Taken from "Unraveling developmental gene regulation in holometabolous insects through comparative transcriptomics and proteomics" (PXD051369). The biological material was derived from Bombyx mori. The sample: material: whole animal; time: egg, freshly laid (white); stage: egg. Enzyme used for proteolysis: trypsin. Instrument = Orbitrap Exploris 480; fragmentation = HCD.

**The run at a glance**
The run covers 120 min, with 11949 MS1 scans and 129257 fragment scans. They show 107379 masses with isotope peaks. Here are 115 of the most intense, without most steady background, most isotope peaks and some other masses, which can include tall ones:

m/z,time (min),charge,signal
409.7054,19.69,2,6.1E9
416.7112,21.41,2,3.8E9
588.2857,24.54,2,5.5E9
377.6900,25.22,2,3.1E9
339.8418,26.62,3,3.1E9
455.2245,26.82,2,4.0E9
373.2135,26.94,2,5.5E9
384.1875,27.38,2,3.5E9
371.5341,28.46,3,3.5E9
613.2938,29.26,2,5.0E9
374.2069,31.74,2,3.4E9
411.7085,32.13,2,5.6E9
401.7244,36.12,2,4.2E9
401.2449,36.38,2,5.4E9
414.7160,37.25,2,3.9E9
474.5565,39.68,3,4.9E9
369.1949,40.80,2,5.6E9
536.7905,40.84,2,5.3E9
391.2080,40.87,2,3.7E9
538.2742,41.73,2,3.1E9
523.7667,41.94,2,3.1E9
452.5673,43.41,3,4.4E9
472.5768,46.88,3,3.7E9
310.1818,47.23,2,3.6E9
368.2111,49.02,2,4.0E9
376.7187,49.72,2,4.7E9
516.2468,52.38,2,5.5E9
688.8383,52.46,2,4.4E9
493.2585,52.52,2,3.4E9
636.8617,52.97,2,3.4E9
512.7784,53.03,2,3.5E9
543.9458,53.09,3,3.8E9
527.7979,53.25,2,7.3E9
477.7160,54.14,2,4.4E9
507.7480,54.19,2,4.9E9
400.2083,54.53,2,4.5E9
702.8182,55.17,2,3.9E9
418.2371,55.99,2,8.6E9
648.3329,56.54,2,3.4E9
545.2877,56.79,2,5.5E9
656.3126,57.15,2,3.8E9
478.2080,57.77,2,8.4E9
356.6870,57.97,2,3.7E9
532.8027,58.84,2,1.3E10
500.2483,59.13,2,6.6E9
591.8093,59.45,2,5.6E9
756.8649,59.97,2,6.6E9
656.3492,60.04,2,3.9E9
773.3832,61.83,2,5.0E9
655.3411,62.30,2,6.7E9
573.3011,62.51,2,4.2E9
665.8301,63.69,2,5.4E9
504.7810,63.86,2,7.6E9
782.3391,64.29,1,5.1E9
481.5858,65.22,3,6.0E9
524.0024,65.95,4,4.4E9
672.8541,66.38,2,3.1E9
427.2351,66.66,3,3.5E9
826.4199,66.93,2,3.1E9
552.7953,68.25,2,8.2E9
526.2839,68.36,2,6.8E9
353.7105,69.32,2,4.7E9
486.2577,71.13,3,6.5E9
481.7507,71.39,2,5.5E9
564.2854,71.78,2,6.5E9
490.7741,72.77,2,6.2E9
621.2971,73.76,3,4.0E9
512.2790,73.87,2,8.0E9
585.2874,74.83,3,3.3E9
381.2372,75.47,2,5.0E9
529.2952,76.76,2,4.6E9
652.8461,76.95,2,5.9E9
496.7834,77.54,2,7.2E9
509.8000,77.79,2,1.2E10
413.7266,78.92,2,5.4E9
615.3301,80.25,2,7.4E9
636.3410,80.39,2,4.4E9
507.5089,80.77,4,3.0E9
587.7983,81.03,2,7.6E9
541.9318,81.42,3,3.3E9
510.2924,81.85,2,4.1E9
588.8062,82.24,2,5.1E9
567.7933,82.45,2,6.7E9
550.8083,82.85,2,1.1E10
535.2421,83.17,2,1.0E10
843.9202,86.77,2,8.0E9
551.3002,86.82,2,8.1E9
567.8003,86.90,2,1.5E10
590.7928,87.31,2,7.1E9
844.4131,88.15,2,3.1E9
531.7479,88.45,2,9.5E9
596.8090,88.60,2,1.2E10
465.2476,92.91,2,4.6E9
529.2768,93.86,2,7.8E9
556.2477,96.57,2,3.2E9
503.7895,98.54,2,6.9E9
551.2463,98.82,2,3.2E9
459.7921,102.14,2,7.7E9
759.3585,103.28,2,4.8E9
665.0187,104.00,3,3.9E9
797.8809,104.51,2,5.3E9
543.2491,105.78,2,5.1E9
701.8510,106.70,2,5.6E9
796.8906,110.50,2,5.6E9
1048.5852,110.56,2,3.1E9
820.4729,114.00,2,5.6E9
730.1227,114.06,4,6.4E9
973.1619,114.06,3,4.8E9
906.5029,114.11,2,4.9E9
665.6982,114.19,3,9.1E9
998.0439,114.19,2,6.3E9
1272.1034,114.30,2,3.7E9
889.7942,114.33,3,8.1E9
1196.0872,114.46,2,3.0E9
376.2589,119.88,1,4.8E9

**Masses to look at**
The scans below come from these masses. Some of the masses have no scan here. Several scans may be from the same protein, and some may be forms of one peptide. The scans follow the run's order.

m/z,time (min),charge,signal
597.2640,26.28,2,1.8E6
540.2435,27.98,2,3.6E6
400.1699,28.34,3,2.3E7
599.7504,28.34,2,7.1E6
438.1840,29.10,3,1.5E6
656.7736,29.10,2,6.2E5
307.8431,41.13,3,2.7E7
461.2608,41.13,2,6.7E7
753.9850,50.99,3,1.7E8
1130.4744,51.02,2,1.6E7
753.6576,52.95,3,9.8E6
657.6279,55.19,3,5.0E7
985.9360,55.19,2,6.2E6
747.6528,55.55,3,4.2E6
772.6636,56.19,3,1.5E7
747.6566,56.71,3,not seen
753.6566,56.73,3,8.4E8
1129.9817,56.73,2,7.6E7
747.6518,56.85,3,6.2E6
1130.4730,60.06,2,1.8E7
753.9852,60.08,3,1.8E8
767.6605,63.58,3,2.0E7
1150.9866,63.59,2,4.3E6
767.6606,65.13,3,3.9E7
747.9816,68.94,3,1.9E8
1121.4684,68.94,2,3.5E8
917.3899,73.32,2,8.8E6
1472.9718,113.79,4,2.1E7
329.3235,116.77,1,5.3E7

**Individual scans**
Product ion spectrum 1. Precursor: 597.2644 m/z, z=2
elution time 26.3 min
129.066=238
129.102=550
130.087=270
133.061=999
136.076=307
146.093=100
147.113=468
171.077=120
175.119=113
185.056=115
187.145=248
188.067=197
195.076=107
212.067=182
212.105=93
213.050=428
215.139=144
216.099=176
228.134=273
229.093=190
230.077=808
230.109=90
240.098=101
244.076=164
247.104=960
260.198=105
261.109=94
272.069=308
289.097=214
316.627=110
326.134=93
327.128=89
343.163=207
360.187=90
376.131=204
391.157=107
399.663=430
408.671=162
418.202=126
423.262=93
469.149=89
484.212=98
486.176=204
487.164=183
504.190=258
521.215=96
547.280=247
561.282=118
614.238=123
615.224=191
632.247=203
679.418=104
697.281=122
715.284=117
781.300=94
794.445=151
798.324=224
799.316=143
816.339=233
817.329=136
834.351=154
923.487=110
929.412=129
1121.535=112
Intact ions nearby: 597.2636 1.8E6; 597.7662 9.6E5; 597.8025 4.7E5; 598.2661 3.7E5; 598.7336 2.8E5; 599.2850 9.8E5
Sequence: QC(+57.02)SQQTTLNN (very high)
Source protein: Vitellogenin (VG, Q27309)
Peak identities:
y1: 133.061
y2: 247.104
y2-NH3: 230.077
b2-NH3: 272.069
LN internal: 228.134
b4: 504.190
TL-CO internal: 187.145
b7-H2O: 816.339
b2: 289.097
y3-NH3: 343.163
b3: 376.131
b4-H2O: 486.176
b5: 632.247
b5-NH3: 615.224
y2-H2O: 229.093
b4-NH3: 487.164
SQ internal: 216.099
b7: 834.351
TL internal: 215.139
b8-H2O: 929.412
b5-H2O: 614.238
b6-H2O: 715.284
y3: 360.187

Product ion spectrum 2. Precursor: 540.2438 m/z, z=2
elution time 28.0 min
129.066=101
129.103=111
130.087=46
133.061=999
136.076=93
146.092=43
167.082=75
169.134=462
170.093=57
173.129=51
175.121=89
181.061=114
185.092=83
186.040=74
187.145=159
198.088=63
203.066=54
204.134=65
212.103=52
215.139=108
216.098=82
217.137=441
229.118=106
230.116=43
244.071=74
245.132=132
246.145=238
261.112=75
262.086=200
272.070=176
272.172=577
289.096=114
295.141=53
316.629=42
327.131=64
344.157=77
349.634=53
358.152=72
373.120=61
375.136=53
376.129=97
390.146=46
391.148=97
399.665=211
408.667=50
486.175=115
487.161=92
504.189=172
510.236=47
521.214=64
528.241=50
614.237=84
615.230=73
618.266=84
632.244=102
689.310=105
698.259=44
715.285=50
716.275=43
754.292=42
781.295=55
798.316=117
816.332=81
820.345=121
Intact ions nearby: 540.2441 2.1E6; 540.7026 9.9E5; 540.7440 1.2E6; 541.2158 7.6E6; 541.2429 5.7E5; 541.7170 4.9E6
Compared with scan 1, this peptide measures about 114.04 Da lighter. Shared peaks include scan 1's b2, b3, b4, b5 and y1. Moved by the same mass: that scan's y3 to 246.145 (y2 here).
Sequence: QC(+57.02)SQQTTLN (very high)
Source protein: Vitellogenin (VG, Q27309)
Peak identities:
y1: 133.061
y2: 246.145
b2-NH3: 272.070
b4: 504.189
b4-H2O: 486.175
b2: 289.096
y2-NH3: 229.118
b5: 632.244
b3: 376.129
b4-NH3: 487.161
b5-H2O: 614.237
b7-H2O: 816.332
SQQ internal: 344.157
b6-H2O: 715.285
b6-NH3: 716.275

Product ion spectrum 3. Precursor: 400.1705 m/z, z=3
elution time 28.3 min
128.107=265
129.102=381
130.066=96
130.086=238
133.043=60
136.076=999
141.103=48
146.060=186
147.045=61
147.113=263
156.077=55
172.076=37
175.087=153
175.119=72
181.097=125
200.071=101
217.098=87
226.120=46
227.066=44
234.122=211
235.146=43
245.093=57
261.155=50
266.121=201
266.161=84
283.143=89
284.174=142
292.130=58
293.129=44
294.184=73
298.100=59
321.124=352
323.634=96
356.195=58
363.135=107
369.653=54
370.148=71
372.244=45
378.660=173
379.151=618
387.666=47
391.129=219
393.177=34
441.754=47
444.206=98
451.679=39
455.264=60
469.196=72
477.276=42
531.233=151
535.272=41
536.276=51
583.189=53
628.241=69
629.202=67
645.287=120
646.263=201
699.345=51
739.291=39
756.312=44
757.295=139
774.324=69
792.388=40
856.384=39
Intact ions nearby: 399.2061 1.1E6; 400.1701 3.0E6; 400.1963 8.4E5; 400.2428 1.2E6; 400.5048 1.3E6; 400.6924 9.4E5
Sequence: NFYQDSC(+57.02)HK (very high)
Source protein: Vitellogenin (VG, Q27309)
Peak identities:
imm. Y: 136.076
y6-NH3++: 379.151
y1-H2O: 129.102
y1: 147.113
y1-NH3: 130.086
a2: 234.122
y4++: 266.121
y5: 646.263
y6-H2O++: 378.660
y4: 531.233
y2: 284.174
y6-NH3: 757.295
y3: 444.206
y5++: 323.634
y2-H2O: 266.161
y7++: 469.196
y6: 774.324
y5-H2O: 628.241
imm. C(cam): 133.043
C(+57.02)H internal: 298.100
YQ internal: 292.130
b2-NH3: 245.093
y6++: 387.666
y6-H2O: 756.312

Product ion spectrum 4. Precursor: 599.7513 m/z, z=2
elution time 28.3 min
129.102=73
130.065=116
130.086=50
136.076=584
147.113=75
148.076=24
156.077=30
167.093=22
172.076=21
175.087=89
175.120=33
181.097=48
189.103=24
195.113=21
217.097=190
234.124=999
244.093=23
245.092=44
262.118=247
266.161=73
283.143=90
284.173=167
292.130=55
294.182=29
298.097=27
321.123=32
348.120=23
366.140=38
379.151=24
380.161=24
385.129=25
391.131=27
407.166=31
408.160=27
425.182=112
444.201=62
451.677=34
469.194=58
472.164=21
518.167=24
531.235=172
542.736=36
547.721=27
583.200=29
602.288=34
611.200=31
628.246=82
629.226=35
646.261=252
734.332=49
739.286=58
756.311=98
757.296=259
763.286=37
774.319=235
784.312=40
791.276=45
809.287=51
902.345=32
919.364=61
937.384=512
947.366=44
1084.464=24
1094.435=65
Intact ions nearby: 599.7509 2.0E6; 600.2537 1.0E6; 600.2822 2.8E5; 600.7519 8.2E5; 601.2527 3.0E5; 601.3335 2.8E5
Same neutral mass as scan 3, in a different charge state and at about the same time. Shared peaks include scan 3's y1, y2, y3, y4, y5, y6 and y7++.
Sequence: NFYQDSC(+57.02)HK (very high)
Source protein: Vitellogenin (VG, Q27309)
Peak identities:
a2: 234.124
imm. Y: 136.076
y7: 937.384
y6-NH3: 757.296
y5: 646.261
b2: 262.118
y6: 774.319
y4: 531.235
y2: 284.173
b3: 425.182
y6-H2O: 756.311
y5-H2O: 628.246
y1: 147.113
y1-H2O: 129.102
y2-H2O: 266.161
y3: 444.201
y7-H2O: 919.364
y7++: 469.194
YQ internal: 292.130
y1-NH3: 130.086
b2-NH3: 245.092
C(+57.02)H internal: 298.097
SC(+57.02)H internal: 385.129
y6-NH3++: 379.151
QD internal: 244.093

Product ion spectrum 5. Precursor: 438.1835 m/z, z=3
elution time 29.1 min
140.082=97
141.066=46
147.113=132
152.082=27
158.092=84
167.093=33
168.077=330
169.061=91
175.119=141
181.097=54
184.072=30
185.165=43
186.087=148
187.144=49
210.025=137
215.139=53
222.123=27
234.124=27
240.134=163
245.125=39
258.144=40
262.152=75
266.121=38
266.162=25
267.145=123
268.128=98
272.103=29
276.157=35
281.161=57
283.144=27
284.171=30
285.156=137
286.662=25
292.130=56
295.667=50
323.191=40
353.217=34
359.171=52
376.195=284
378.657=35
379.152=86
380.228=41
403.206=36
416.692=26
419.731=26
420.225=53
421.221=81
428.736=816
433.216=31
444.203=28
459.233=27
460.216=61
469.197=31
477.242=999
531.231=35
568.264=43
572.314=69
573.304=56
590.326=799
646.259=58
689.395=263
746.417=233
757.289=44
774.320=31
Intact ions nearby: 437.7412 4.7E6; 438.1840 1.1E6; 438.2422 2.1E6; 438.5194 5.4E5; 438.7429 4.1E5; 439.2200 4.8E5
Compared with scan 3, the neutral mass is about 114.04 Da heavier. The peaks in common include that scan's y1, y2, y3, y4, y4++, y5, y6 and y7++.
Sequence: NNFYQDSC(+57.02)HK (high)
Source protein: Vitellogenin (VG, Q27309)
Peak identities:
y1: 147.113
y2-NH3: 267.145
y6-NH3++: 379.152
y5: 646.259
y6-NH3: 757.289
y4++: 266.121
y6-H2O++: 378.657
y4: 531.231
y7++: 469.197
y6: 774.320
y2: 284.171
y3: 444.203
y2-H2O: 266.162

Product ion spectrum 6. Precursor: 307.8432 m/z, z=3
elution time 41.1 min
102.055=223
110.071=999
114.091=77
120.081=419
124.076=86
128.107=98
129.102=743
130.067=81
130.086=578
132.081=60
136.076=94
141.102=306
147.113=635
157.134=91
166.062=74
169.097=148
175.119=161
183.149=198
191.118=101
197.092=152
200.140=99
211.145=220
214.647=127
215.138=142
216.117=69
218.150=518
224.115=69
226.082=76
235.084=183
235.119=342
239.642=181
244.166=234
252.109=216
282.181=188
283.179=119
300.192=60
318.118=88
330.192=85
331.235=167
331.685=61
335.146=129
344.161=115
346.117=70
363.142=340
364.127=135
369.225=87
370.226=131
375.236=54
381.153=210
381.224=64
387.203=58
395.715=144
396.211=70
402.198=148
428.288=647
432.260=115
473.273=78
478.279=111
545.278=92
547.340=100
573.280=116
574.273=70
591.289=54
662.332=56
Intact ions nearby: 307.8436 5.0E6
Sequence: LENHPLAK (very high)
Source protein: Vitellogenin (VG, Q27309)
Peak identities:
imm. H: 110.071
y1-H2O: 129.102
y4: 428.288
y1: 147.113
y1-NH3: 130.086
y2: 218.150
ENH-H2O internal: 363.142
imm. E: 102.055
ENH internal: 381.153
PLA internal: 282.181
y3: 331.235
y7-H2O++: 395.715
a2: 215.138
y4++: 214.647
y5++: 283.179
b5-H2O: 573.280
y2-H2O: 200.140
y7-NH3++: 396.211
y6-NH3++: 331.685
b5: 591.289

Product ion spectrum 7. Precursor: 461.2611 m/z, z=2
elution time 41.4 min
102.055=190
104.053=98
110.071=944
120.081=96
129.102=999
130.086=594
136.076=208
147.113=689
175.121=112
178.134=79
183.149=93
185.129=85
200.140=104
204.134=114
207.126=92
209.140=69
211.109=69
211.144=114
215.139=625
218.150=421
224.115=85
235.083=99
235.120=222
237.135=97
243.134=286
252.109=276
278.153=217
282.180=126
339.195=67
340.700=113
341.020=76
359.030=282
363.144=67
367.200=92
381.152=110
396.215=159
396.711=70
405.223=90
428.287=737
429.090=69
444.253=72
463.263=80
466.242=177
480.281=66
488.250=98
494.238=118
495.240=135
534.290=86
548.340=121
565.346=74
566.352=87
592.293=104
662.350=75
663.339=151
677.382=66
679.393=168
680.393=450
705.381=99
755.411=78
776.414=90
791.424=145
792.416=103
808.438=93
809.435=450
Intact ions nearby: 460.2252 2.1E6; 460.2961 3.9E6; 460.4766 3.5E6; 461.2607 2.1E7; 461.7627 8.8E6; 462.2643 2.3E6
The same neutral mass as scan 6, in a different charge state and at about the same time. Recurring here: scan 6's y1, y2 and y4.
Sequence: LENHPLAK (very high)
Source protein: Vitellogenin (VG, Q27309)
Peak identities:
y1-H2O: 129.102
imm. H: 110.071
y4: 428.287
y1: 147.113
a2: 215.139
y1-NH3: 130.086
y2: 218.150
b2: 243.134
imm. E: 102.055
a4: 466.242
y6: 679.393
PLA internal: 282.180
b4: 494.238
ENH internal: 381.152
y2-H2O: 200.140
y7: 808.438
y5: 565.346
ENH-H2O internal: 363.144

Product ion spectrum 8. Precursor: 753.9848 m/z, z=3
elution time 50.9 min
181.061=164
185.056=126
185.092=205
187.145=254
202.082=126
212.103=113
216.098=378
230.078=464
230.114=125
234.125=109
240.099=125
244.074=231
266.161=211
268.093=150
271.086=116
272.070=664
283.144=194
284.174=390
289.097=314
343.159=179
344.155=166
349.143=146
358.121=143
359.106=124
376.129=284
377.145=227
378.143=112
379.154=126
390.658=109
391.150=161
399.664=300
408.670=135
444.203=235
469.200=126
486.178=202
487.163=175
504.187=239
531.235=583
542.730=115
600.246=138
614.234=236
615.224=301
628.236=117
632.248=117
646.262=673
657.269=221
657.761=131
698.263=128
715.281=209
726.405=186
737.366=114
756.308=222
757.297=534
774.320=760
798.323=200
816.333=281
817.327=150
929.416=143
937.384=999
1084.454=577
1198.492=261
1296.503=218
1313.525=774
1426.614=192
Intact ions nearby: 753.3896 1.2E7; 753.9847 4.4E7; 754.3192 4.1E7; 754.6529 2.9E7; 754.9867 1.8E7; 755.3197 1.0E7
Compared with scan 5, this peptide measures about 947.40 Da heavier. Recurring here: that scan's y2, y3, y4, y5, y6 and y7++.
Sequence: QC(+57.02)SQQTTLN(+0.98)NFYQDSC(+57.02)HK (low); or QC(+57.02)SQQTTLNN(+0.98)FYQDSC(+57.02)HK (low)
Positional isomers that this scan does not fully resolve.
Source protein: Vitellogenin (VG, Q27309)
Peak identities for the leading candidate:
y7: 937.384
y10: 1313.525
y6: 774.320
y5: 646.262
b2-NH3: 272.070
y4: 531.235
y8: 1084.454
y6-NH3: 757.297
N(+0.98)N internal: 230.078
y2: 284.174
SQ internal: 216.098
b2: 289.097
b5-NH3: 615.224
b3: 376.129
b7-H2O: 816.333
y9: 1198.492
b4: 504.187
b5-H2O: 614.234
y3: 444.203
N(+0.98)NF internal: 377.145
y6-H2O: 756.308
y10++: 657.269
y10-NH3: 1296.503
y2-H2O: 266.161
b6-H2O: 715.281
b4-H2O: 486.178
y11: 1426.614
LN(+0.98)N internal: 343.159
b4-NH3: 487.163
SQQ internal: 344.155
b8-H2O: 929.416
b3-H2O: 358.121
N(+0.98)N-CO internal: 202.082
y6-NH3++: 379.154
y7++: 469.200
QT internal: 230.114
b3-NH3: 359.106
b5: 632.248
b2-H2O: 271.086
y8++: 542.730
QT-H2O internal: 212.103

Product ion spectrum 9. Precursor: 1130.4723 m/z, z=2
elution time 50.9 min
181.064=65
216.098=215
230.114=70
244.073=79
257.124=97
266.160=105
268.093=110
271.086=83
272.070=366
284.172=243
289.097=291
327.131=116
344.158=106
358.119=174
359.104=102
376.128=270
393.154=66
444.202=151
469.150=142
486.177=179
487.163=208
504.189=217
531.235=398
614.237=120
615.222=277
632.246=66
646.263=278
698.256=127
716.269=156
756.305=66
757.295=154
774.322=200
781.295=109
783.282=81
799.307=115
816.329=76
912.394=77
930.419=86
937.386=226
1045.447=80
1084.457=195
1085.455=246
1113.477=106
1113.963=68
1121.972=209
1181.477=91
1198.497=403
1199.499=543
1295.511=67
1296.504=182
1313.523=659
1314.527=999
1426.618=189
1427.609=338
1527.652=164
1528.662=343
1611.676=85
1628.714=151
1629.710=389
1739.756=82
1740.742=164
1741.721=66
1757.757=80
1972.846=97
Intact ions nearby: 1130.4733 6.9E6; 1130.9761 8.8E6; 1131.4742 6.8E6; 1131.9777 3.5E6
Compared with scan 5, this peptide measures about 947.40 Da heavier. Shared peaks include that scan's y2, y3, y4, y5 and y6.
Sequence: QC(+57.02)SQQTTLN(+0.98)NFYQDSC(+57.02)HK (very high)
Source protein: Vitellogenin (VG, Q27309)
Peak identities:
y10 M+1: 1314.527
y10: 1313.523
y9 M+1: 1199.499
y9: 1198.497
y4: 531.235
b2-NH3: 272.070
b2: 289.097
y5: 646.263
b5-NH3: 615.222
b3: 376.128
y8 M+1: 1085.455
y2: 284.172
y7: 937.386
b4: 504.189
SQ internal: 216.098
prec-NH3++: 1121.972
b4-NH3: 487.163
y6: 774.322
y8: 1084.457
y11: 1426.618
y10-NH3: 1296.504
b4-H2O: 486.177
b3-H2O: 358.119
y12: 1527.652
b6-NH3: 716.269
y6-NH3: 757.295
y3: 444.202
y13: 1628.714
b5-H2O: 614.237
SQQ internal: 344.158
y2-H2O: 266.160
b3-NH3: 359.104
QQ internal: 257.124
y9-NH3: 1181.477
y13-NH3: 1611.676
b2-H2O: 271.086
b7-H2O: 816.329
QT internal: 230.114
y10-H2O: 1295.511
y6-H2O: 756.305
b5: 632.246

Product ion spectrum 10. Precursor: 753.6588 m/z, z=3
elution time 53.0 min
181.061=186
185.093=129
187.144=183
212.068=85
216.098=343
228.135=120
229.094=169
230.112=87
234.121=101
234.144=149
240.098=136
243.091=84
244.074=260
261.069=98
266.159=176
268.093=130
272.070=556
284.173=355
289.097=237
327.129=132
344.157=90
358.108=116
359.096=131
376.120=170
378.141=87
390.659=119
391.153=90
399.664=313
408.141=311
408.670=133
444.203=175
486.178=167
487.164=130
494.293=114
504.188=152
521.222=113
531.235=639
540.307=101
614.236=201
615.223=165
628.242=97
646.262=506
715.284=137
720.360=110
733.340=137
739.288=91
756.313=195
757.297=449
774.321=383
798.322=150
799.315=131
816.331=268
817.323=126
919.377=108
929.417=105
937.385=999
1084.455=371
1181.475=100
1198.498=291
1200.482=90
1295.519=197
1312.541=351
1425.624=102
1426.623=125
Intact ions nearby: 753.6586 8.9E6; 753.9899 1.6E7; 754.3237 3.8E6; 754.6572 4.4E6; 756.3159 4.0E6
Relative to scan 9, the neutral mass is about 0.98 Da lighter. Shared peaks include scan 9's y2, y3, y4, y5, y6, y7, y8 and y9. Shifted by that mass: that scan's y10 to 1312.541, y11 to 1425.624.
Sequence: QC(+57.02)SQQTTLNNFYQDSC(+57.02)HK (very high)
Source protein: Vitellogenin (VG, Q27309)
Peak identities:
y7: 937.385
y4: 531.235
b2-NH3: 272.070
y5: 646.262
y6-NH3: 757.297
y6: 774.321
y8: 1084.455
y2: 284.173
y10: 1312.541
SQ internal: 216.098
y9: 1198.498
b7-H2O: 816.331
b2: 289.097
b5-H2O: 614.236
y10-NH3: 1295.519
y6-H2O: 756.313
y3: 444.203
NN internal: 229.094
b4-H2O: 486.178
b5-NH3: 615.223
b4: 504.188
b6-H2O: 715.284
b4-NH3: 487.164
b7-NH3: 817.323
y11 M+1: 1426.623
LN internal: 228.135
y7-H2O: 919.377
b8-H2O: 929.417
y11: 1425.624
y9-NH3: 1181.475
SQQ internal: 344.157
QT internal: 230.112

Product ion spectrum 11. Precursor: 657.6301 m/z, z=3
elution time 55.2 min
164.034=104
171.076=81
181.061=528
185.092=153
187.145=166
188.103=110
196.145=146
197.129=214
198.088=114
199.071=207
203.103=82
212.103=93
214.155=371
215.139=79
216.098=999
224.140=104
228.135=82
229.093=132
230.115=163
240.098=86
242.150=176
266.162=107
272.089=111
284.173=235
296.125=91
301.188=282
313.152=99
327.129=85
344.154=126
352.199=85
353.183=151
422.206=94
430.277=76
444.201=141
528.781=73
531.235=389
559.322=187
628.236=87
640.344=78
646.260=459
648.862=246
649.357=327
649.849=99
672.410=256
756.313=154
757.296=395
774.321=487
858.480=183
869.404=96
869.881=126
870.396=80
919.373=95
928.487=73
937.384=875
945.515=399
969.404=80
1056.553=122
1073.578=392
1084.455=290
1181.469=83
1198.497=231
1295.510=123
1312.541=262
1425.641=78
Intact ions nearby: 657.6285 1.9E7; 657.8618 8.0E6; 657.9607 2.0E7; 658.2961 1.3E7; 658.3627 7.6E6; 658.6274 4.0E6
Against scan 10, the neutral mass is about 288.09 Da lighter. Shared peaks include that scan's y3, y4, y5, y6, y7, y8, y9 and y10. Shifted by that mass: that scan's b4 to 216.098 (b2 here).
Sequence: SQQTTLNNFYQDSC(+57.02)HK (very high)
Source protein: Vitellogenin (VG, Q27309)
Peak identities:
b2: 216.098
y7: 937.384
y6: 774.321
y5: 646.260
y6-NH3: 757.296
y4: 531.235
y8: 1084.455
y10: 1312.541
y2: 284.173
y9: 1198.497
TL-H2O internal: 197.129
b2-NH3: 199.071
TL-CO internal: 187.145
QT internal: 230.115
y6-H2O: 756.313
TT-H2O internal: 185.092
y3: 444.201
NN internal: 229.093
y14-NH3++: 869.881
b3: 344.154
y10-NH3: 1295.510
b2-H2O: 198.088
a2: 188.103
y2-H2O: 266.162
b8-H2O: 869.404
y7-H2O: 919.373
QT-H2O internal: 212.103
b3-NH3: 327.129
y9-NH3: 1181.469
LN internal: 228.135
TT internal: 203.103
b8-NH3: 870.396
TL internal: 215.139

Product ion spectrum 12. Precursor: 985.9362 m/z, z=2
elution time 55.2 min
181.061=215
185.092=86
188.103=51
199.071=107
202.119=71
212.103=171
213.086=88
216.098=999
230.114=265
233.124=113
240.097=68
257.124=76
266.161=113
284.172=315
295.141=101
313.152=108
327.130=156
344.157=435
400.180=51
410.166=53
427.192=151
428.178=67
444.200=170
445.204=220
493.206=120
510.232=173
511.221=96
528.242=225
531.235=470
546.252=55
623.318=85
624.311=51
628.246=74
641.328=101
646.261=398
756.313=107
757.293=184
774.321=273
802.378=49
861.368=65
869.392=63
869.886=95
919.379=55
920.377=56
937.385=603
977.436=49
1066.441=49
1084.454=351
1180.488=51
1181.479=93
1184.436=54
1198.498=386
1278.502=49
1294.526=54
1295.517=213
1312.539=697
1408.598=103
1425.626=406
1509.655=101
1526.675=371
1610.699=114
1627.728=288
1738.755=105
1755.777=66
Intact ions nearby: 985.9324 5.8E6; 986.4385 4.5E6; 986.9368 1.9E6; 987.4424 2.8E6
The same neutral mass as scan 11, at another charge and at about the same time. Recurring here: scan 11's y3, y4, y5, y6, y7, y8, y9 and y10.
Sequence: SQQTTLNNFYQDSC(+57.02)HK (very high)
Source protein: Vitellogenin (VG, Q27309)
Peak identities:
b2: 216.098
y10: 1312.539
y7: 937.385
y4: 531.235
b3: 344.157
y11: 1425.626
y5: 646.261
y9: 1198.498
y12: 1526.675
y8: 1084.454
y2: 284.172
y13: 1627.728
y6: 774.321
QT internal: 230.114
b5-H2O: 528.242
b4: 445.204
y10-NH3: 1295.517
y6-NH3: 757.293
QT-H2O internal: 212.103
y3: 444.200
b3-NH3: 327.130
b4-H2O: 427.192
y13-NH3: 1610.699
y2-H2O: 266.161
b2-NH3: 199.071
y6-H2O: 756.313
y14-NH3: 1738.755
y11-NH3: 1408.598
b6-H2O: 641.328
b13-H2O: 1509.655
y14-NH3++: 869.886
y9-NH3: 1181.479
QQ internal: 257.124
y5-H2O: 628.246
QT-CO internal: 202.119
b4-NH3: 428.178
y14: 1755.777
y14-H2O++: 869.392
y7-H2O M+1: 920.377
b5: 546.252
y7-H2O: 919.379
y10-H2O: 1294.526
y9-H2O: 1180.488
a2: 188.103
y8-H2O: 1066.441

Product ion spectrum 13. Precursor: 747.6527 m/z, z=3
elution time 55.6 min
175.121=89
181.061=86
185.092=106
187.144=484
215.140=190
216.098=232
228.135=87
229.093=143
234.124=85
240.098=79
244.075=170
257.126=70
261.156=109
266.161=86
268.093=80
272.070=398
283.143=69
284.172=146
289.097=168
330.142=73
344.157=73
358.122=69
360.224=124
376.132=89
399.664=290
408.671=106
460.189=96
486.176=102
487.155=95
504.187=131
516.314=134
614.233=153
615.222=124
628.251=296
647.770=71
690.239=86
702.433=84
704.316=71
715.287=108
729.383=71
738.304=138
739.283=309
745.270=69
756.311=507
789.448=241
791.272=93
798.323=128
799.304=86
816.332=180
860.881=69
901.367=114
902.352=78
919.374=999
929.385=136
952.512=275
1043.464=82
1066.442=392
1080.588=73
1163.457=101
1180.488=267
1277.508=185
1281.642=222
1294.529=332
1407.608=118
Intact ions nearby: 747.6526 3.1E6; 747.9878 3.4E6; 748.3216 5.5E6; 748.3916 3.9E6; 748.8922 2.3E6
Against scan 10, the neutral mass is about 18.02 Da lighter. Recurring here: scan 10's b2, b4 and y2. Shifted by that mass: that scan's y5 to 628.251, y6 to 756.311, y7 to 919.374, y8 to 1066.442, y9 to 1180.488.
Sequence: QC(+57.02)SQQTTLNNFYQD(-18.01)SC(+57.02)HK (low); or QC(+57.02)SQQTTLNNFYQDS(-18.01)C(+57.02)HK (very low)
Positional isomers that this scan does not fully resolve.
Source protein: Vitellogenin (VG, Q27309)
Peak identities for the leading candidate:
y7: 919.374
y6: 756.311
TL-CO internal: 187.144
b2-NH3: 272.070
y8: 1066.442
y10: 1294.529
y6-NH3: 739.283
y5: 628.251
y9: 1180.488
SQ internal: 216.098
TL internal: 215.140
y10-NH3: 1277.508
b7-H2O: 816.332
b2: 289.097
b5-H2O: 614.233
y2: 284.172
NN internal: 229.093
y6-H2O: 738.304
b4: 504.187
b5-NH3: 615.222
y11: 1407.608
y7-H2O: 901.367
b6-H2O: 715.287
b4-H2O: 486.176
y9-NH3: 1163.457
y7++: 460.189
b3: 376.132
LN internal: 228.135
y2-H2O: 266.161
b9-H2O: 1043.464
y7-NH3: 902.352
SQQ internal: 344.157
y10++: 647.770
y11++: 704.316
QQ internal: 257.126
b3-H2O: 358.122
y14-NH3++: 860.881

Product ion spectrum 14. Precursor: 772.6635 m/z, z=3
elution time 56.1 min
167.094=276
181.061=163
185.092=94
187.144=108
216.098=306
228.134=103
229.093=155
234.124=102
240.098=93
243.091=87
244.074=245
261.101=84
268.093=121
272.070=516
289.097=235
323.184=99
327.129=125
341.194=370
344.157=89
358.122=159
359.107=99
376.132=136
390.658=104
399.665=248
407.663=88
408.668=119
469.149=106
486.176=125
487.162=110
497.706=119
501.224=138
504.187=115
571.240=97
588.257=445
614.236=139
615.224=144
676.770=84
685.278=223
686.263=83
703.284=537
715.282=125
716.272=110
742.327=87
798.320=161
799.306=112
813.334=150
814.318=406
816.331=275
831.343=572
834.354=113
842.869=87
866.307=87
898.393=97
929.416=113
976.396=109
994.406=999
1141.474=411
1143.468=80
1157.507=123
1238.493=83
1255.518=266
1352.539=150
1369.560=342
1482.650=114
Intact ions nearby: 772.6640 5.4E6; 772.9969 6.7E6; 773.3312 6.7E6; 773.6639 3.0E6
Compared with scan 10, the neutral mass is about 57.01 Da heavier. Recurring here: that scan's b2 and b4. Moved by the same mass: scan 10's y2 to 341.194, y3 to 501.224, y4 to 588.257, y5 to 703.284, y6 to 831.343.
Sequence: QC(+57.02)SQQTTLNNFYQDSC(+57.02)H(+57.02)K (moderate); or QC(+57.02)SQQTTLNNFYQDSC(+57.02)HK(+57.02) (very low)
Positional isomers that this scan does not fully resolve.
Source protein: Vitellogenin (VG, Q27309), if the peptide is right
Peak identities for the leading candidate:
y7: 994.406
y6: 831.343
y5: 703.284
b2-NH3: 272.070
y4: 588.257
y8: 1141.474
y6-NH3: 814.318
y2: 341.194
y10: 1369.560
SQ internal: 216.098
b7-H2O: 816.331
y9: 1255.518
b2: 289.097
y10++: 685.278
b3-H2O: 358.122
NN internal: 229.093
y10-NH3: 1352.539
y6-H2O: 813.334
b5-NH3: 615.224
b5-H2O: 614.236
y3: 501.224
b3: 376.132
b6-H2O: 715.282
b4-H2O: 486.176
b10-H2O: 1157.507
y7++: 497.706
b4: 504.187
y11: 1482.650
b8-H2O: 929.416
b4-NH3: 487.162
b6-NH3: 716.272
y7-H2O: 976.396
LN internal: 228.134
y2-H2O: 323.184
y14-NH3++: 898.393
y8++: 571.240
SQQ internal: 344.157
y6-NH3++: 407.663
y13++: 842.869
y10-NH3++: 676.770
a2: 261.101
y9-NH3: 1238.493
y5-NH3: 686.263

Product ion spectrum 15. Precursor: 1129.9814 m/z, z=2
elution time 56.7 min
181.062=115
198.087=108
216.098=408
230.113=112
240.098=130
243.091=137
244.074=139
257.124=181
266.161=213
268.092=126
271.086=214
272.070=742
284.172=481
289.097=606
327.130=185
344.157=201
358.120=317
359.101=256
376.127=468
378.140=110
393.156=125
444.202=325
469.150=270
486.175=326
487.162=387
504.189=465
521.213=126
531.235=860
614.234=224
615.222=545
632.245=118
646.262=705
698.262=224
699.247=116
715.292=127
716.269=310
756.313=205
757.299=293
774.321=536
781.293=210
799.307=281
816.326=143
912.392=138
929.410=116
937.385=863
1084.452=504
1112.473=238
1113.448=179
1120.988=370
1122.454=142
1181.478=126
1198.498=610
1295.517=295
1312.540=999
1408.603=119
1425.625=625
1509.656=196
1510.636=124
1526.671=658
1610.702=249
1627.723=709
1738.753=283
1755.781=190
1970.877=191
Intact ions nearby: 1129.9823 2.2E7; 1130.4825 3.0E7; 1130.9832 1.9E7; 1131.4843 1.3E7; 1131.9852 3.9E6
Same neutral mass as scan 10, in a different charge state, but 4 min later. Recurring here: scan 10's y4, y5, y6, y7, y8, y9, y10 and y11.
Sequence: QC(+57.02)SQQTTLNNFYQDSC(+57.02)HK (very high)
Source protein: Vitellogenin (VG, Q27309)
Peak identities:
y10: 1312.540
y7: 937.385
y4: 531.235
b2-NH3: 272.070
y13: 1627.723
y5: 646.262
y12: 1526.671
y11: 1425.625
y9: 1198.498
b2: 289.097
b5-NH3: 615.222
y6: 774.321
y8: 1084.452
y2: 284.172
b3: 376.127
b4: 504.189
SQ internal: 216.098
b4-NH3: 487.162
b4-H2O: 486.175
y3: 444.202
b3-H2O: 358.120
b6-NH3: 716.269
y10-NH3: 1295.517
y6-NH3: 757.299
y14-NH3: 1738.753
b3-NH3: 359.101
y13-NH3: 1610.702
b5-H2O: 614.234
b2-H2O: 271.086
y2-H2O: 266.161
y6-H2O: 756.313
SQQ internal: 344.157
y12-NH3: 1509.656
y16: 1970.877
y14: 1755.781
QQ internal: 257.124
b7-H2O: 816.326
y9-NH3: 1181.478
y11-NH3: 1408.603
b5: 632.245
b8-H2O: 929.410
QT internal: 230.113
SQ-H2O internal: 198.087

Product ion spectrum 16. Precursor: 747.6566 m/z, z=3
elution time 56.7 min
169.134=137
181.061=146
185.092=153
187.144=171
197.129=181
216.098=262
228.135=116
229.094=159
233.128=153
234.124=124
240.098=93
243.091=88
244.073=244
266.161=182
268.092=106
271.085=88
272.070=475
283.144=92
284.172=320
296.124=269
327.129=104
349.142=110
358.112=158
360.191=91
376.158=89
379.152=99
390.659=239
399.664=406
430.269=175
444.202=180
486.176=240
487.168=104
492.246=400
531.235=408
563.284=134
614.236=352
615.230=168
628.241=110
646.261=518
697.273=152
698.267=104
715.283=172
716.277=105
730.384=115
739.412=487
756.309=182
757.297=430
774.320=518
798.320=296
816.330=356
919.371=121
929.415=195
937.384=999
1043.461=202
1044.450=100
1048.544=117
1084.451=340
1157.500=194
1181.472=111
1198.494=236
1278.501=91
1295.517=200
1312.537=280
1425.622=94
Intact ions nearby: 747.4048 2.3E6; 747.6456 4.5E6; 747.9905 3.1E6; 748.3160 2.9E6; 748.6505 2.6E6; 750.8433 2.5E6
Relative to scan 15, the neutral mass is about 18.00 Da lighter. The peaks in common include that scan's y4, y5, y6, y7, y8, y9, y10 and y11.
Sequence: QC(+57.02)SQQT(-18.01)TLNNFYQDSC(+57.02)HK (moderate); or QC(+57.02)SQQTT(-18.01)LNNFYQDSC(+57.02)HK (very low)
Positional isomers that this scan does not fully resolve.
Source protein: Vitellogenin (VG, Q27309)
Peak identities for the leading candidate:
y7: 937.384
y5: 646.261
y6: 774.320
b2-NH3: 272.070
y6-NH3: 757.297
y4: 531.235
b7: 816.330
b5-H2O: 614.236
y8: 1084.451
y2: 284.172
b7-H2O: 798.320
y10: 1312.537
SQ internal: 216.098
b4-H2O: 486.176
y9: 1198.494
b9: 1043.461
y10-NH3: 1295.517
b8: 929.415
b10: 1157.500
y2-H2O: 266.161
y6-H2O: 756.309
y3: 444.202
b6: 715.283
NN internal: 229.094
T(-18.01)T internal: 185.092
b6-H2O: 697.273
y7-H2O: 919.371
LN internal: 228.135
y9-NH3: 1181.472
y6-NH3++: 379.152
y11: 1425.622
b2-H2O: 271.085

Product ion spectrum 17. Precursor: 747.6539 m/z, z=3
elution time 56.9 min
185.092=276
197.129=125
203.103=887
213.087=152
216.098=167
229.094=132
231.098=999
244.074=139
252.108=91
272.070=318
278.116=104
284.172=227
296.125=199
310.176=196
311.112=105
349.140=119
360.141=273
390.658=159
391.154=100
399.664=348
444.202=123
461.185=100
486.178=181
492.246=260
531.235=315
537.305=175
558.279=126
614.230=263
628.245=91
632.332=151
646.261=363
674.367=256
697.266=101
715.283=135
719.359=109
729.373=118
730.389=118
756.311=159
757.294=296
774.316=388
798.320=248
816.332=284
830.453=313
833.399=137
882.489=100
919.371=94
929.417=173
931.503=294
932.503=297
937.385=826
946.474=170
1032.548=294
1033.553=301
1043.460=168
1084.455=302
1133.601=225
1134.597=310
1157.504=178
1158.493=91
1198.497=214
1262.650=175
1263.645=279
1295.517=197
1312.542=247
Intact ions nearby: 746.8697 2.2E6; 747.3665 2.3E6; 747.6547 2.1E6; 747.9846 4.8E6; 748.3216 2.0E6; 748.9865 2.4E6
Sequence: QC(+57.02)SQQT(-18.01)TLNNFYQDSC(+57.02)HK (low); or QC(+57.02)S(-18.01)QQTTLNNFYQDSC(+57.02)HK (very low); or QC(+57.02)SQQTT(-18.01)LNNFYQDSC(+57.02)HK (very low)
Positional isomers that this scan does not fully resolve.
Source protein: Vitellogenin (VG, Q27309)
Peak identities for the leading candidate:
y7: 937.385
y6: 774.316
y5: 646.261
b2-NH3: 272.070
y4: 531.235
y8: 1084.455
y6-NH3: 757.294
b7: 816.332
b7-H2O: 798.320
y10: 1312.542
y2: 284.172
y9: 1198.497
y10-NH3: 1295.517
b4-H2O: 486.178
b10: 1157.504
b8: 929.417
b9: 1043.460
y6-H2O: 756.311
b6: 715.283
y3: 444.202
y7-H2O: 919.371

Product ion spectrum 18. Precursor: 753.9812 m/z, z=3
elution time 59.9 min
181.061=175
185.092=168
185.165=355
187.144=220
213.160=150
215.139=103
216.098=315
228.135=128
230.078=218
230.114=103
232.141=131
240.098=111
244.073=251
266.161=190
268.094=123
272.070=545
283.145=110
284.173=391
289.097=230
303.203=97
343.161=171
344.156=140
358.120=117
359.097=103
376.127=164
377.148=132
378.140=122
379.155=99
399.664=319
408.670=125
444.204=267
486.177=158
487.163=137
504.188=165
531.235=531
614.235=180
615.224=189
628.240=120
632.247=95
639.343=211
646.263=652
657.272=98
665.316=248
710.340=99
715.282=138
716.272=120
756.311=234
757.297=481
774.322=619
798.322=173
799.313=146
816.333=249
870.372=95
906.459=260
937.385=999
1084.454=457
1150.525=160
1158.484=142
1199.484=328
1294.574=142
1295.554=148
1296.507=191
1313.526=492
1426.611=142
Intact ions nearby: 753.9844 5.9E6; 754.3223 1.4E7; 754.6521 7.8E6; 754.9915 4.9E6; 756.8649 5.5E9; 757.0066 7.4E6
The same neutral mass as scan 9, in a different charge state, but 9 min later. A modification may sit on another residue here, which would move the fragments between the two sites. Shared peaks include scan 9's y3, y4, y5, y6, y7, y8, y10 and y11.
Sequence: QC(+57.02)SQQTTLNN(+0.98)FYQDSC(+57.02)HK (high)
Source protein: Vitellogenin (VG, Q27309)
Peak identities:
y7: 937.385
y5: 646.263
y6: 774.322
b2-NH3: 272.070
y4: 531.235
y10: 1313.526
y6-NH3: 757.297
y8: 1084.454
y2: 284.173
y9: 1199.484
SQ internal: 216.098
y3: 444.204
b7-H2O: 816.333
y6-H2O: 756.311
b2: 289.097
TL-CO internal: 187.144
NN(+0.98) internal: 230.078
y10-NH3: 1296.507
y2-H2O: 266.161
b5-NH3: 615.224
b5-H2O: 614.235
LNN(+0.98) internal: 343.161
b4: 504.188
b3: 376.127
b4-H2O: 486.177
y11: 1426.611
b10-H2O: 1158.484
SQQ internal: 344.156
b6-H2O: 715.282
b4-NH3: 487.163
NN(+0.98)F internal: 377.148
LN internal: 228.135
b6-NH3: 716.272
b3-H2O: 358.120
QT internal: 230.114
TL internal: 215.139
y6-NH3++: 379.155
y10++: 657.272
y14-NH3++: 870.372
b5: 632.247

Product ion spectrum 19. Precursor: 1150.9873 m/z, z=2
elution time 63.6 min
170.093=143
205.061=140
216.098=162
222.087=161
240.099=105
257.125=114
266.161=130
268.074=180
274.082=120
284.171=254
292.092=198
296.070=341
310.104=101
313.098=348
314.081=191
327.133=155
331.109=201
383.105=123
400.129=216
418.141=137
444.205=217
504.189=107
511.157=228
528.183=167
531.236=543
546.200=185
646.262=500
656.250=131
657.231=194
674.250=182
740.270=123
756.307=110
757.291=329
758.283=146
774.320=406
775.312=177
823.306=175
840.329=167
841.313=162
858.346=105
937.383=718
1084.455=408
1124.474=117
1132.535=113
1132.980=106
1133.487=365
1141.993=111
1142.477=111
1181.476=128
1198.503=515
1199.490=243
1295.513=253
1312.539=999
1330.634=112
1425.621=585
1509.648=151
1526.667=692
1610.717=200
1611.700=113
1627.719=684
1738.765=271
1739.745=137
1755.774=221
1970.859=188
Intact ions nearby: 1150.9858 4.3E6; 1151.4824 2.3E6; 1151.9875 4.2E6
Against scan 10, the neutral mass is about 42.01 Da heavier. Recurring here: scan 10's y4, y5, y6, y7, y8, y9, y10 and y11. Moved by the same mass: that scan's b2 to 331.109, b4 to 546.200.
Sequence: (+42.01)-QC(+57.02)SQQTTLNNFYQDSC(+57.02)HK (high)
Source protein: Vitellogenin (VG, Q27309)
Peak identities:
y10: 1312.539
y7: 937.383
y12: 1526.667
y13: 1627.719
y11: 1425.621
y4: 531.236
y9: 1198.503
y5: 646.262
y8: 1084.455
y6: 774.320
b2-H2O: 313.098
b6-H2O: 757.291
y14-NH3: 1738.765
y2: 284.171
y10-NH3: 1295.513
y14: 1755.774
y3: 444.205
b3-H2O: 400.129
b2: 331.109
b5-NH3: 657.231
b2-NH3: 314.081
y16: 1970.859
b4: 546.200
b5: 674.250
b6: 775.312
b4-H2O: 528.183
SQ internal: 216.098
b12-H2O: 1509.648
b6-NH3: 758.283
b3: 418.141
b5-H2O: 656.250
y2-H2O: 266.161
y9-NH3: 1181.476
QQ internal: 257.125
prec-NH3++: 1142.477
prec-H2O++: 1141.993
y6-H2O: 756.307
C(+57.02)SQQ internal: 504.189
b7-H2O: 858.346

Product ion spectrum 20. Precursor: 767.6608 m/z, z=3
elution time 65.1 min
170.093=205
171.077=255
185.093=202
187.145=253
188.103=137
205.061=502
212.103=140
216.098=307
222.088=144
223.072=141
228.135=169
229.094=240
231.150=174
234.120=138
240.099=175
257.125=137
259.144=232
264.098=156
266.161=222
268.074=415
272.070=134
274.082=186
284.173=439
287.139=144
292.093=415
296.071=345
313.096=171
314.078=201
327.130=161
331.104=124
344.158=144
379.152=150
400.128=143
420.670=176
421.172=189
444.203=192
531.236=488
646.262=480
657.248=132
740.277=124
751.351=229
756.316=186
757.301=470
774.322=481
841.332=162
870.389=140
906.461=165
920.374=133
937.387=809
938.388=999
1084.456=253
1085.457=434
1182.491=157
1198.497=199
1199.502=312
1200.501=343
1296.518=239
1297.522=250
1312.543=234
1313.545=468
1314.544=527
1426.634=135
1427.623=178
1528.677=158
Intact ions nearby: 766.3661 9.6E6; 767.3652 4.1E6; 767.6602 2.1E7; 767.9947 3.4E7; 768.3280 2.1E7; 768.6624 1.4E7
The same neutral mass as scan 19, at another charge. The peaks in common include that scan's y3, y4, y5, y6, y7, y8, y9 and y10.
Sequence: (+42.01)-QC(+57.02)SQQTTLNNFYQDSC(+57.02)HK (high)
Source protein: Vitellogenin (VG, Q27309)
Peak identities:
y7: 937.387
y4: 531.236
y6: 774.322
y5: 646.262
b6-H2O: 757.301
y2: 284.173
b10-NH3: 1200.501
b1: 171.077
y8: 1084.456
y10: 1312.543
y2-H2O: 266.161
b2-NH3: 314.078
y9: 1198.497
y3: 444.203
y6-H2O: 756.316
b2-H2O: 313.096
y6-NH3++: 379.152
SQQ internal: 344.158
b3-H2O: 400.128

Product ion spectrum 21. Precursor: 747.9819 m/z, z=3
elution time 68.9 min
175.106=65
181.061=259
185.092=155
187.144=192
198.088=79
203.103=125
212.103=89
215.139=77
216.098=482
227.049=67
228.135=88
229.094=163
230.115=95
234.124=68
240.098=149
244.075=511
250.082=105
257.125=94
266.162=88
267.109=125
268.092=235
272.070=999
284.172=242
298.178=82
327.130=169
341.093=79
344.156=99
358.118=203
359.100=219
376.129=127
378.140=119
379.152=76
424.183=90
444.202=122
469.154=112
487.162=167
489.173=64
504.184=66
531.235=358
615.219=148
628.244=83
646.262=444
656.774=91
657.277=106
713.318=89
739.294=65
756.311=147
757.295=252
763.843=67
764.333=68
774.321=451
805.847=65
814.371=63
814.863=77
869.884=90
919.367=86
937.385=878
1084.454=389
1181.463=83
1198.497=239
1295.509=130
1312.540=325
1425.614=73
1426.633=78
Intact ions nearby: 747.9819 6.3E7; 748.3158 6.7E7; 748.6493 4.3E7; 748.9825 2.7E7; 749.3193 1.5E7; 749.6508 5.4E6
Against scan 15, the neutral mass is about 17.02 Da lighter. Shared peaks include scan 15's y4, y5, y6, y7, y8, y9, y10 and y11. Moved by the same mass: scan 15's b2 to 272.070, b3 to 359.100, b4 to 487.162, b5 to 615.219.
Sequence: (-17.03)-QC(+57.02)SQQTTLNNFYQDSC(+57.02)HK (very high)
Source protein: Vitellogenin (VG, Q27309)
Peak identities:
b2: 272.070
y7: 937.385
a2: 244.075
SQ internal: 216.098
y6: 774.321
y5: 646.262
y8: 1084.454
y4: 531.235
y10: 1312.540
y6-NH3: 757.295
y2: 284.172
y9: 1198.497
b3: 359.100
C(+57.02)SQ-H2O internal: 358.118
TL-CO internal: 187.144
b4: 487.162
NN internal: 229.094
TT-H2O internal: 185.092
b5: 615.219
y6-H2O: 756.311
y10-NH3: 1295.509
C(+57.02)SQ internal: 376.129
TT internal: 203.103
y3: 444.202
b4-H2O: 469.154
y10++ M+1: 657.277
SQQ internal: 344.156
QT internal: 230.115
QQ internal: 257.125
y10++: 656.774
y14-NH3++: 869.884
QT-H2O internal: 212.103
y11++: 713.318
y2-H2O: 266.162
LN internal: 228.135
y7-H2O: 919.367
y9-NH3: 1181.463
b3-H2O: 341.093
SQ-H2O internal: 198.088
TL internal: 215.139
y6-NH3++: 379.152
y11: 1425.614
y12++: 763.843
TT-CO internal: 175.106
y13-NH3++: 805.847
y13++: 814.371

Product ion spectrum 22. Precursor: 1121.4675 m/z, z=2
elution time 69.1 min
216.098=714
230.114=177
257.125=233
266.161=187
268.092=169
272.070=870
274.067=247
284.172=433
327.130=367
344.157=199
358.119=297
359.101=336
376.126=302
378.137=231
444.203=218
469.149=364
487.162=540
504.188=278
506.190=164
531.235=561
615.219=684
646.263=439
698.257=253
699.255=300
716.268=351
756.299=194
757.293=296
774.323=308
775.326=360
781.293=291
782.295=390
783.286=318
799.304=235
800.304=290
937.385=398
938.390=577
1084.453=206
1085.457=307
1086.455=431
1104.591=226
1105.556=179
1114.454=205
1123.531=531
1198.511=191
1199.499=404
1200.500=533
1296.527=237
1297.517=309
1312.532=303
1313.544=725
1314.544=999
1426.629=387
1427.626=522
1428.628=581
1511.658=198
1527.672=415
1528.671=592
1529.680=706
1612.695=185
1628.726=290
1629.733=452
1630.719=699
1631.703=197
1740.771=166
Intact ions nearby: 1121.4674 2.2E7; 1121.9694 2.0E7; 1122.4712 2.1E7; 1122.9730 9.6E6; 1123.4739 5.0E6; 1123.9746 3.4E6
The same neutral mass as scan 21, in a different charge state and at about the same time. Shared peaks include scan 21's y2, y3, y4, y5, y6, y7, y8 and y10.
Sequence: (-17.03)-QC(+57.02)SQQTTLNNFYQDSC(+57.02)HK (very high)
Source protein: Vitellogenin (VG, Q27309)
Peak identities:
b2: 272.070
b5: 615.219
y4: 531.235
b4: 487.162
y5: 646.263
y2: 284.172
y7: 937.385
b4-H2O: 469.149
b6: 716.268
b3: 359.101
y6: 774.323
y10: 1312.532
y6-NH3: 757.293
C(+57.02)SQQ internal: 504.188
b6-H2O: 698.257
b7-H2O: 799.304
y3: 444.203
y8: 1084.453
SQQ internal: 344.157
y2-H2O: 266.161

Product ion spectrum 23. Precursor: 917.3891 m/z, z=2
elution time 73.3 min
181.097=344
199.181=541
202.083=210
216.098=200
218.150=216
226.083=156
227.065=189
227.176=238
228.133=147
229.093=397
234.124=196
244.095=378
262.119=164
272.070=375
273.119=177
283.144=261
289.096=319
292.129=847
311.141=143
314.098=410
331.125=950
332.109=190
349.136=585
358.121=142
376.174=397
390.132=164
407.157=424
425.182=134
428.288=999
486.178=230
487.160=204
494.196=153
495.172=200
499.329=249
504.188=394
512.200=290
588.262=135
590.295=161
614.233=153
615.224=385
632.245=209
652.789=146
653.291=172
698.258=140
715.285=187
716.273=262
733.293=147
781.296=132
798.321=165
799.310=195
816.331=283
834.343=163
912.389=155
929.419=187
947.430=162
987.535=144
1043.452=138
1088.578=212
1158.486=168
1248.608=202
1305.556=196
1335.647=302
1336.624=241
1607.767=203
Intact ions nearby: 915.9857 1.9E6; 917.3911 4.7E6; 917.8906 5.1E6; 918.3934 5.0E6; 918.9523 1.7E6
Relative to scan 15, the neutral mass is about 425.18 Da lighter. Shared peaks include that scan's b2, b4 and b5. Shifted by that mass: that scan's y6 to 349.136 (y3 here), y7 to 512.200 (y4 here).
Sequence: QC(+57.02)SQQTTLNNFYQDS (very high)
Source protein: Vitellogenin (VG, Q27309)
Peak identities:
y3-H2O: 331.125
y3: 349.136
YQD internal: 407.157
b4: 504.188
b5-NH3: 615.224
b2-NH3: 272.070
b2: 289.096
y4: 512.200
b7-H2O: 816.331
b6-NH3: 716.273
b4-H2O: 486.178
b5: 632.245
b4-NH3: 487.160
y4-NH3: 495.172
b11-NH3: 1305.556
y3-NH3: 332.109
b8-H2O: 929.419
b6-H2O: 715.285
b10-NH3: 1158.486
b7: 834.343
b8: 947.430
b5-H2O: 614.233
b6: 733.293
b3-H2O: 358.121
b9-H2O: 1043.452
NFY internal: 425.182

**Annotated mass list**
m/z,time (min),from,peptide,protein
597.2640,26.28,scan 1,QC(+57.02)SQQTTLNN,VG
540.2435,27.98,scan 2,QC(+57.02)SQQTTLN,VG
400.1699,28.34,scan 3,NFYQDSC(+57.02)HK,VG
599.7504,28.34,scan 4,NFYQDSC(+57.02)HK,VG
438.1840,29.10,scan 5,NNFYQDSC(+57.02)HK,VG
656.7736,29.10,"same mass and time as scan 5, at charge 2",NNFYQDSC(+57.02)HK,VG
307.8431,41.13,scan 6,LENHPLAK,VG
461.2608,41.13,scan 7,LENHPLAK,VG
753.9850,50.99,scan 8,QC(+57.02)SQQTTLN(+0.98)NFYQDSC(+57.02)HK (site uncertain),VG
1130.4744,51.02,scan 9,QC(+57.02)SQQTTLN(+0.98)NFYQDSC(+57.02)HK,VG
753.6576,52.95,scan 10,QC(+57.02)SQQTTLNNFYQDSC(+57.02)HK,VG
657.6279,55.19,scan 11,SQQTTLNNFYQDSC(+57.02)HK,VG
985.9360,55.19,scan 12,SQQTTLNNFYQDSC(+57.02)HK,VG
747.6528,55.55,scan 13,QC(+57.02)SQQTTLNNFYQD(-18.01)SC(+57.02)HK (site uncertain),VG
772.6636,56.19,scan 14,QC(+57.02)SQQTTLNNFYQDSC(+57.02)H(+57.02)K (uncertain),"VG, if the peptide is right"
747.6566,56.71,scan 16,QC(+57.02)SQQT(-18.01)TLNNFYQDSC(+57.02)HK (site uncertain),VG
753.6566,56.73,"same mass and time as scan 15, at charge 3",QC(+57.02)SQQTTLNNFYQDSC(+57.02)HK,VG
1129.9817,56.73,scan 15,QC(+57.02)SQQTTLNNFYQDSC(+57.02)HK,VG
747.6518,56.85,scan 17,QC(+57.02)SQQT(-18.01)TLNNFYQDSC(+57.02)HK (site uncertain),VG
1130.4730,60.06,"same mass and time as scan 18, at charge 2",QC(+57.02)SQQTTLNN(+0.98)FYQDSC(+57.02)HK,VG
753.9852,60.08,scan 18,QC(+57.02)SQQTTLNN(+0.98)FYQDSC(+57.02)HK,VG
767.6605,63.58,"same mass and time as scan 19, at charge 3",(+42.01)-QC(+57.02)SQQTTLNNFYQDSC(+57.02)HK,VG
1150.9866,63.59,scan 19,(+42.01)-QC(+57.02)SQQTTLNNFYQDSC(+57.02)HK,VG
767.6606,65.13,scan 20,(+42.01)-QC(+57.02)SQQTTLNNFYQDSC(+57.02)HK,VG
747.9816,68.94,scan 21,(-17.03)-QC(+57.02)SQQTTLNNFYQDSC(+57.02)HK,VG
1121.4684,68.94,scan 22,(-17.03)-QC(+57.02)SQQTTLNNFYQDSC(+57.02)HK,VG
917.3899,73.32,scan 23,QC(+57.02)SQQTTLNNFYQDS,VG
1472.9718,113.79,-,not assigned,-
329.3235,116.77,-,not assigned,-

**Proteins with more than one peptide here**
- Scans 1, 2, 3, 4, 5, 6, 7, 8, 9, 10, 11, 12, 13, 15, 16, 17, 18, 19, 20, 21, 22 and 23: 8 peptides of Vitellogenin (VG, Q27309). These scans cover residues 1306-1331 of its 1782 residues. Scan 14 may belong here too.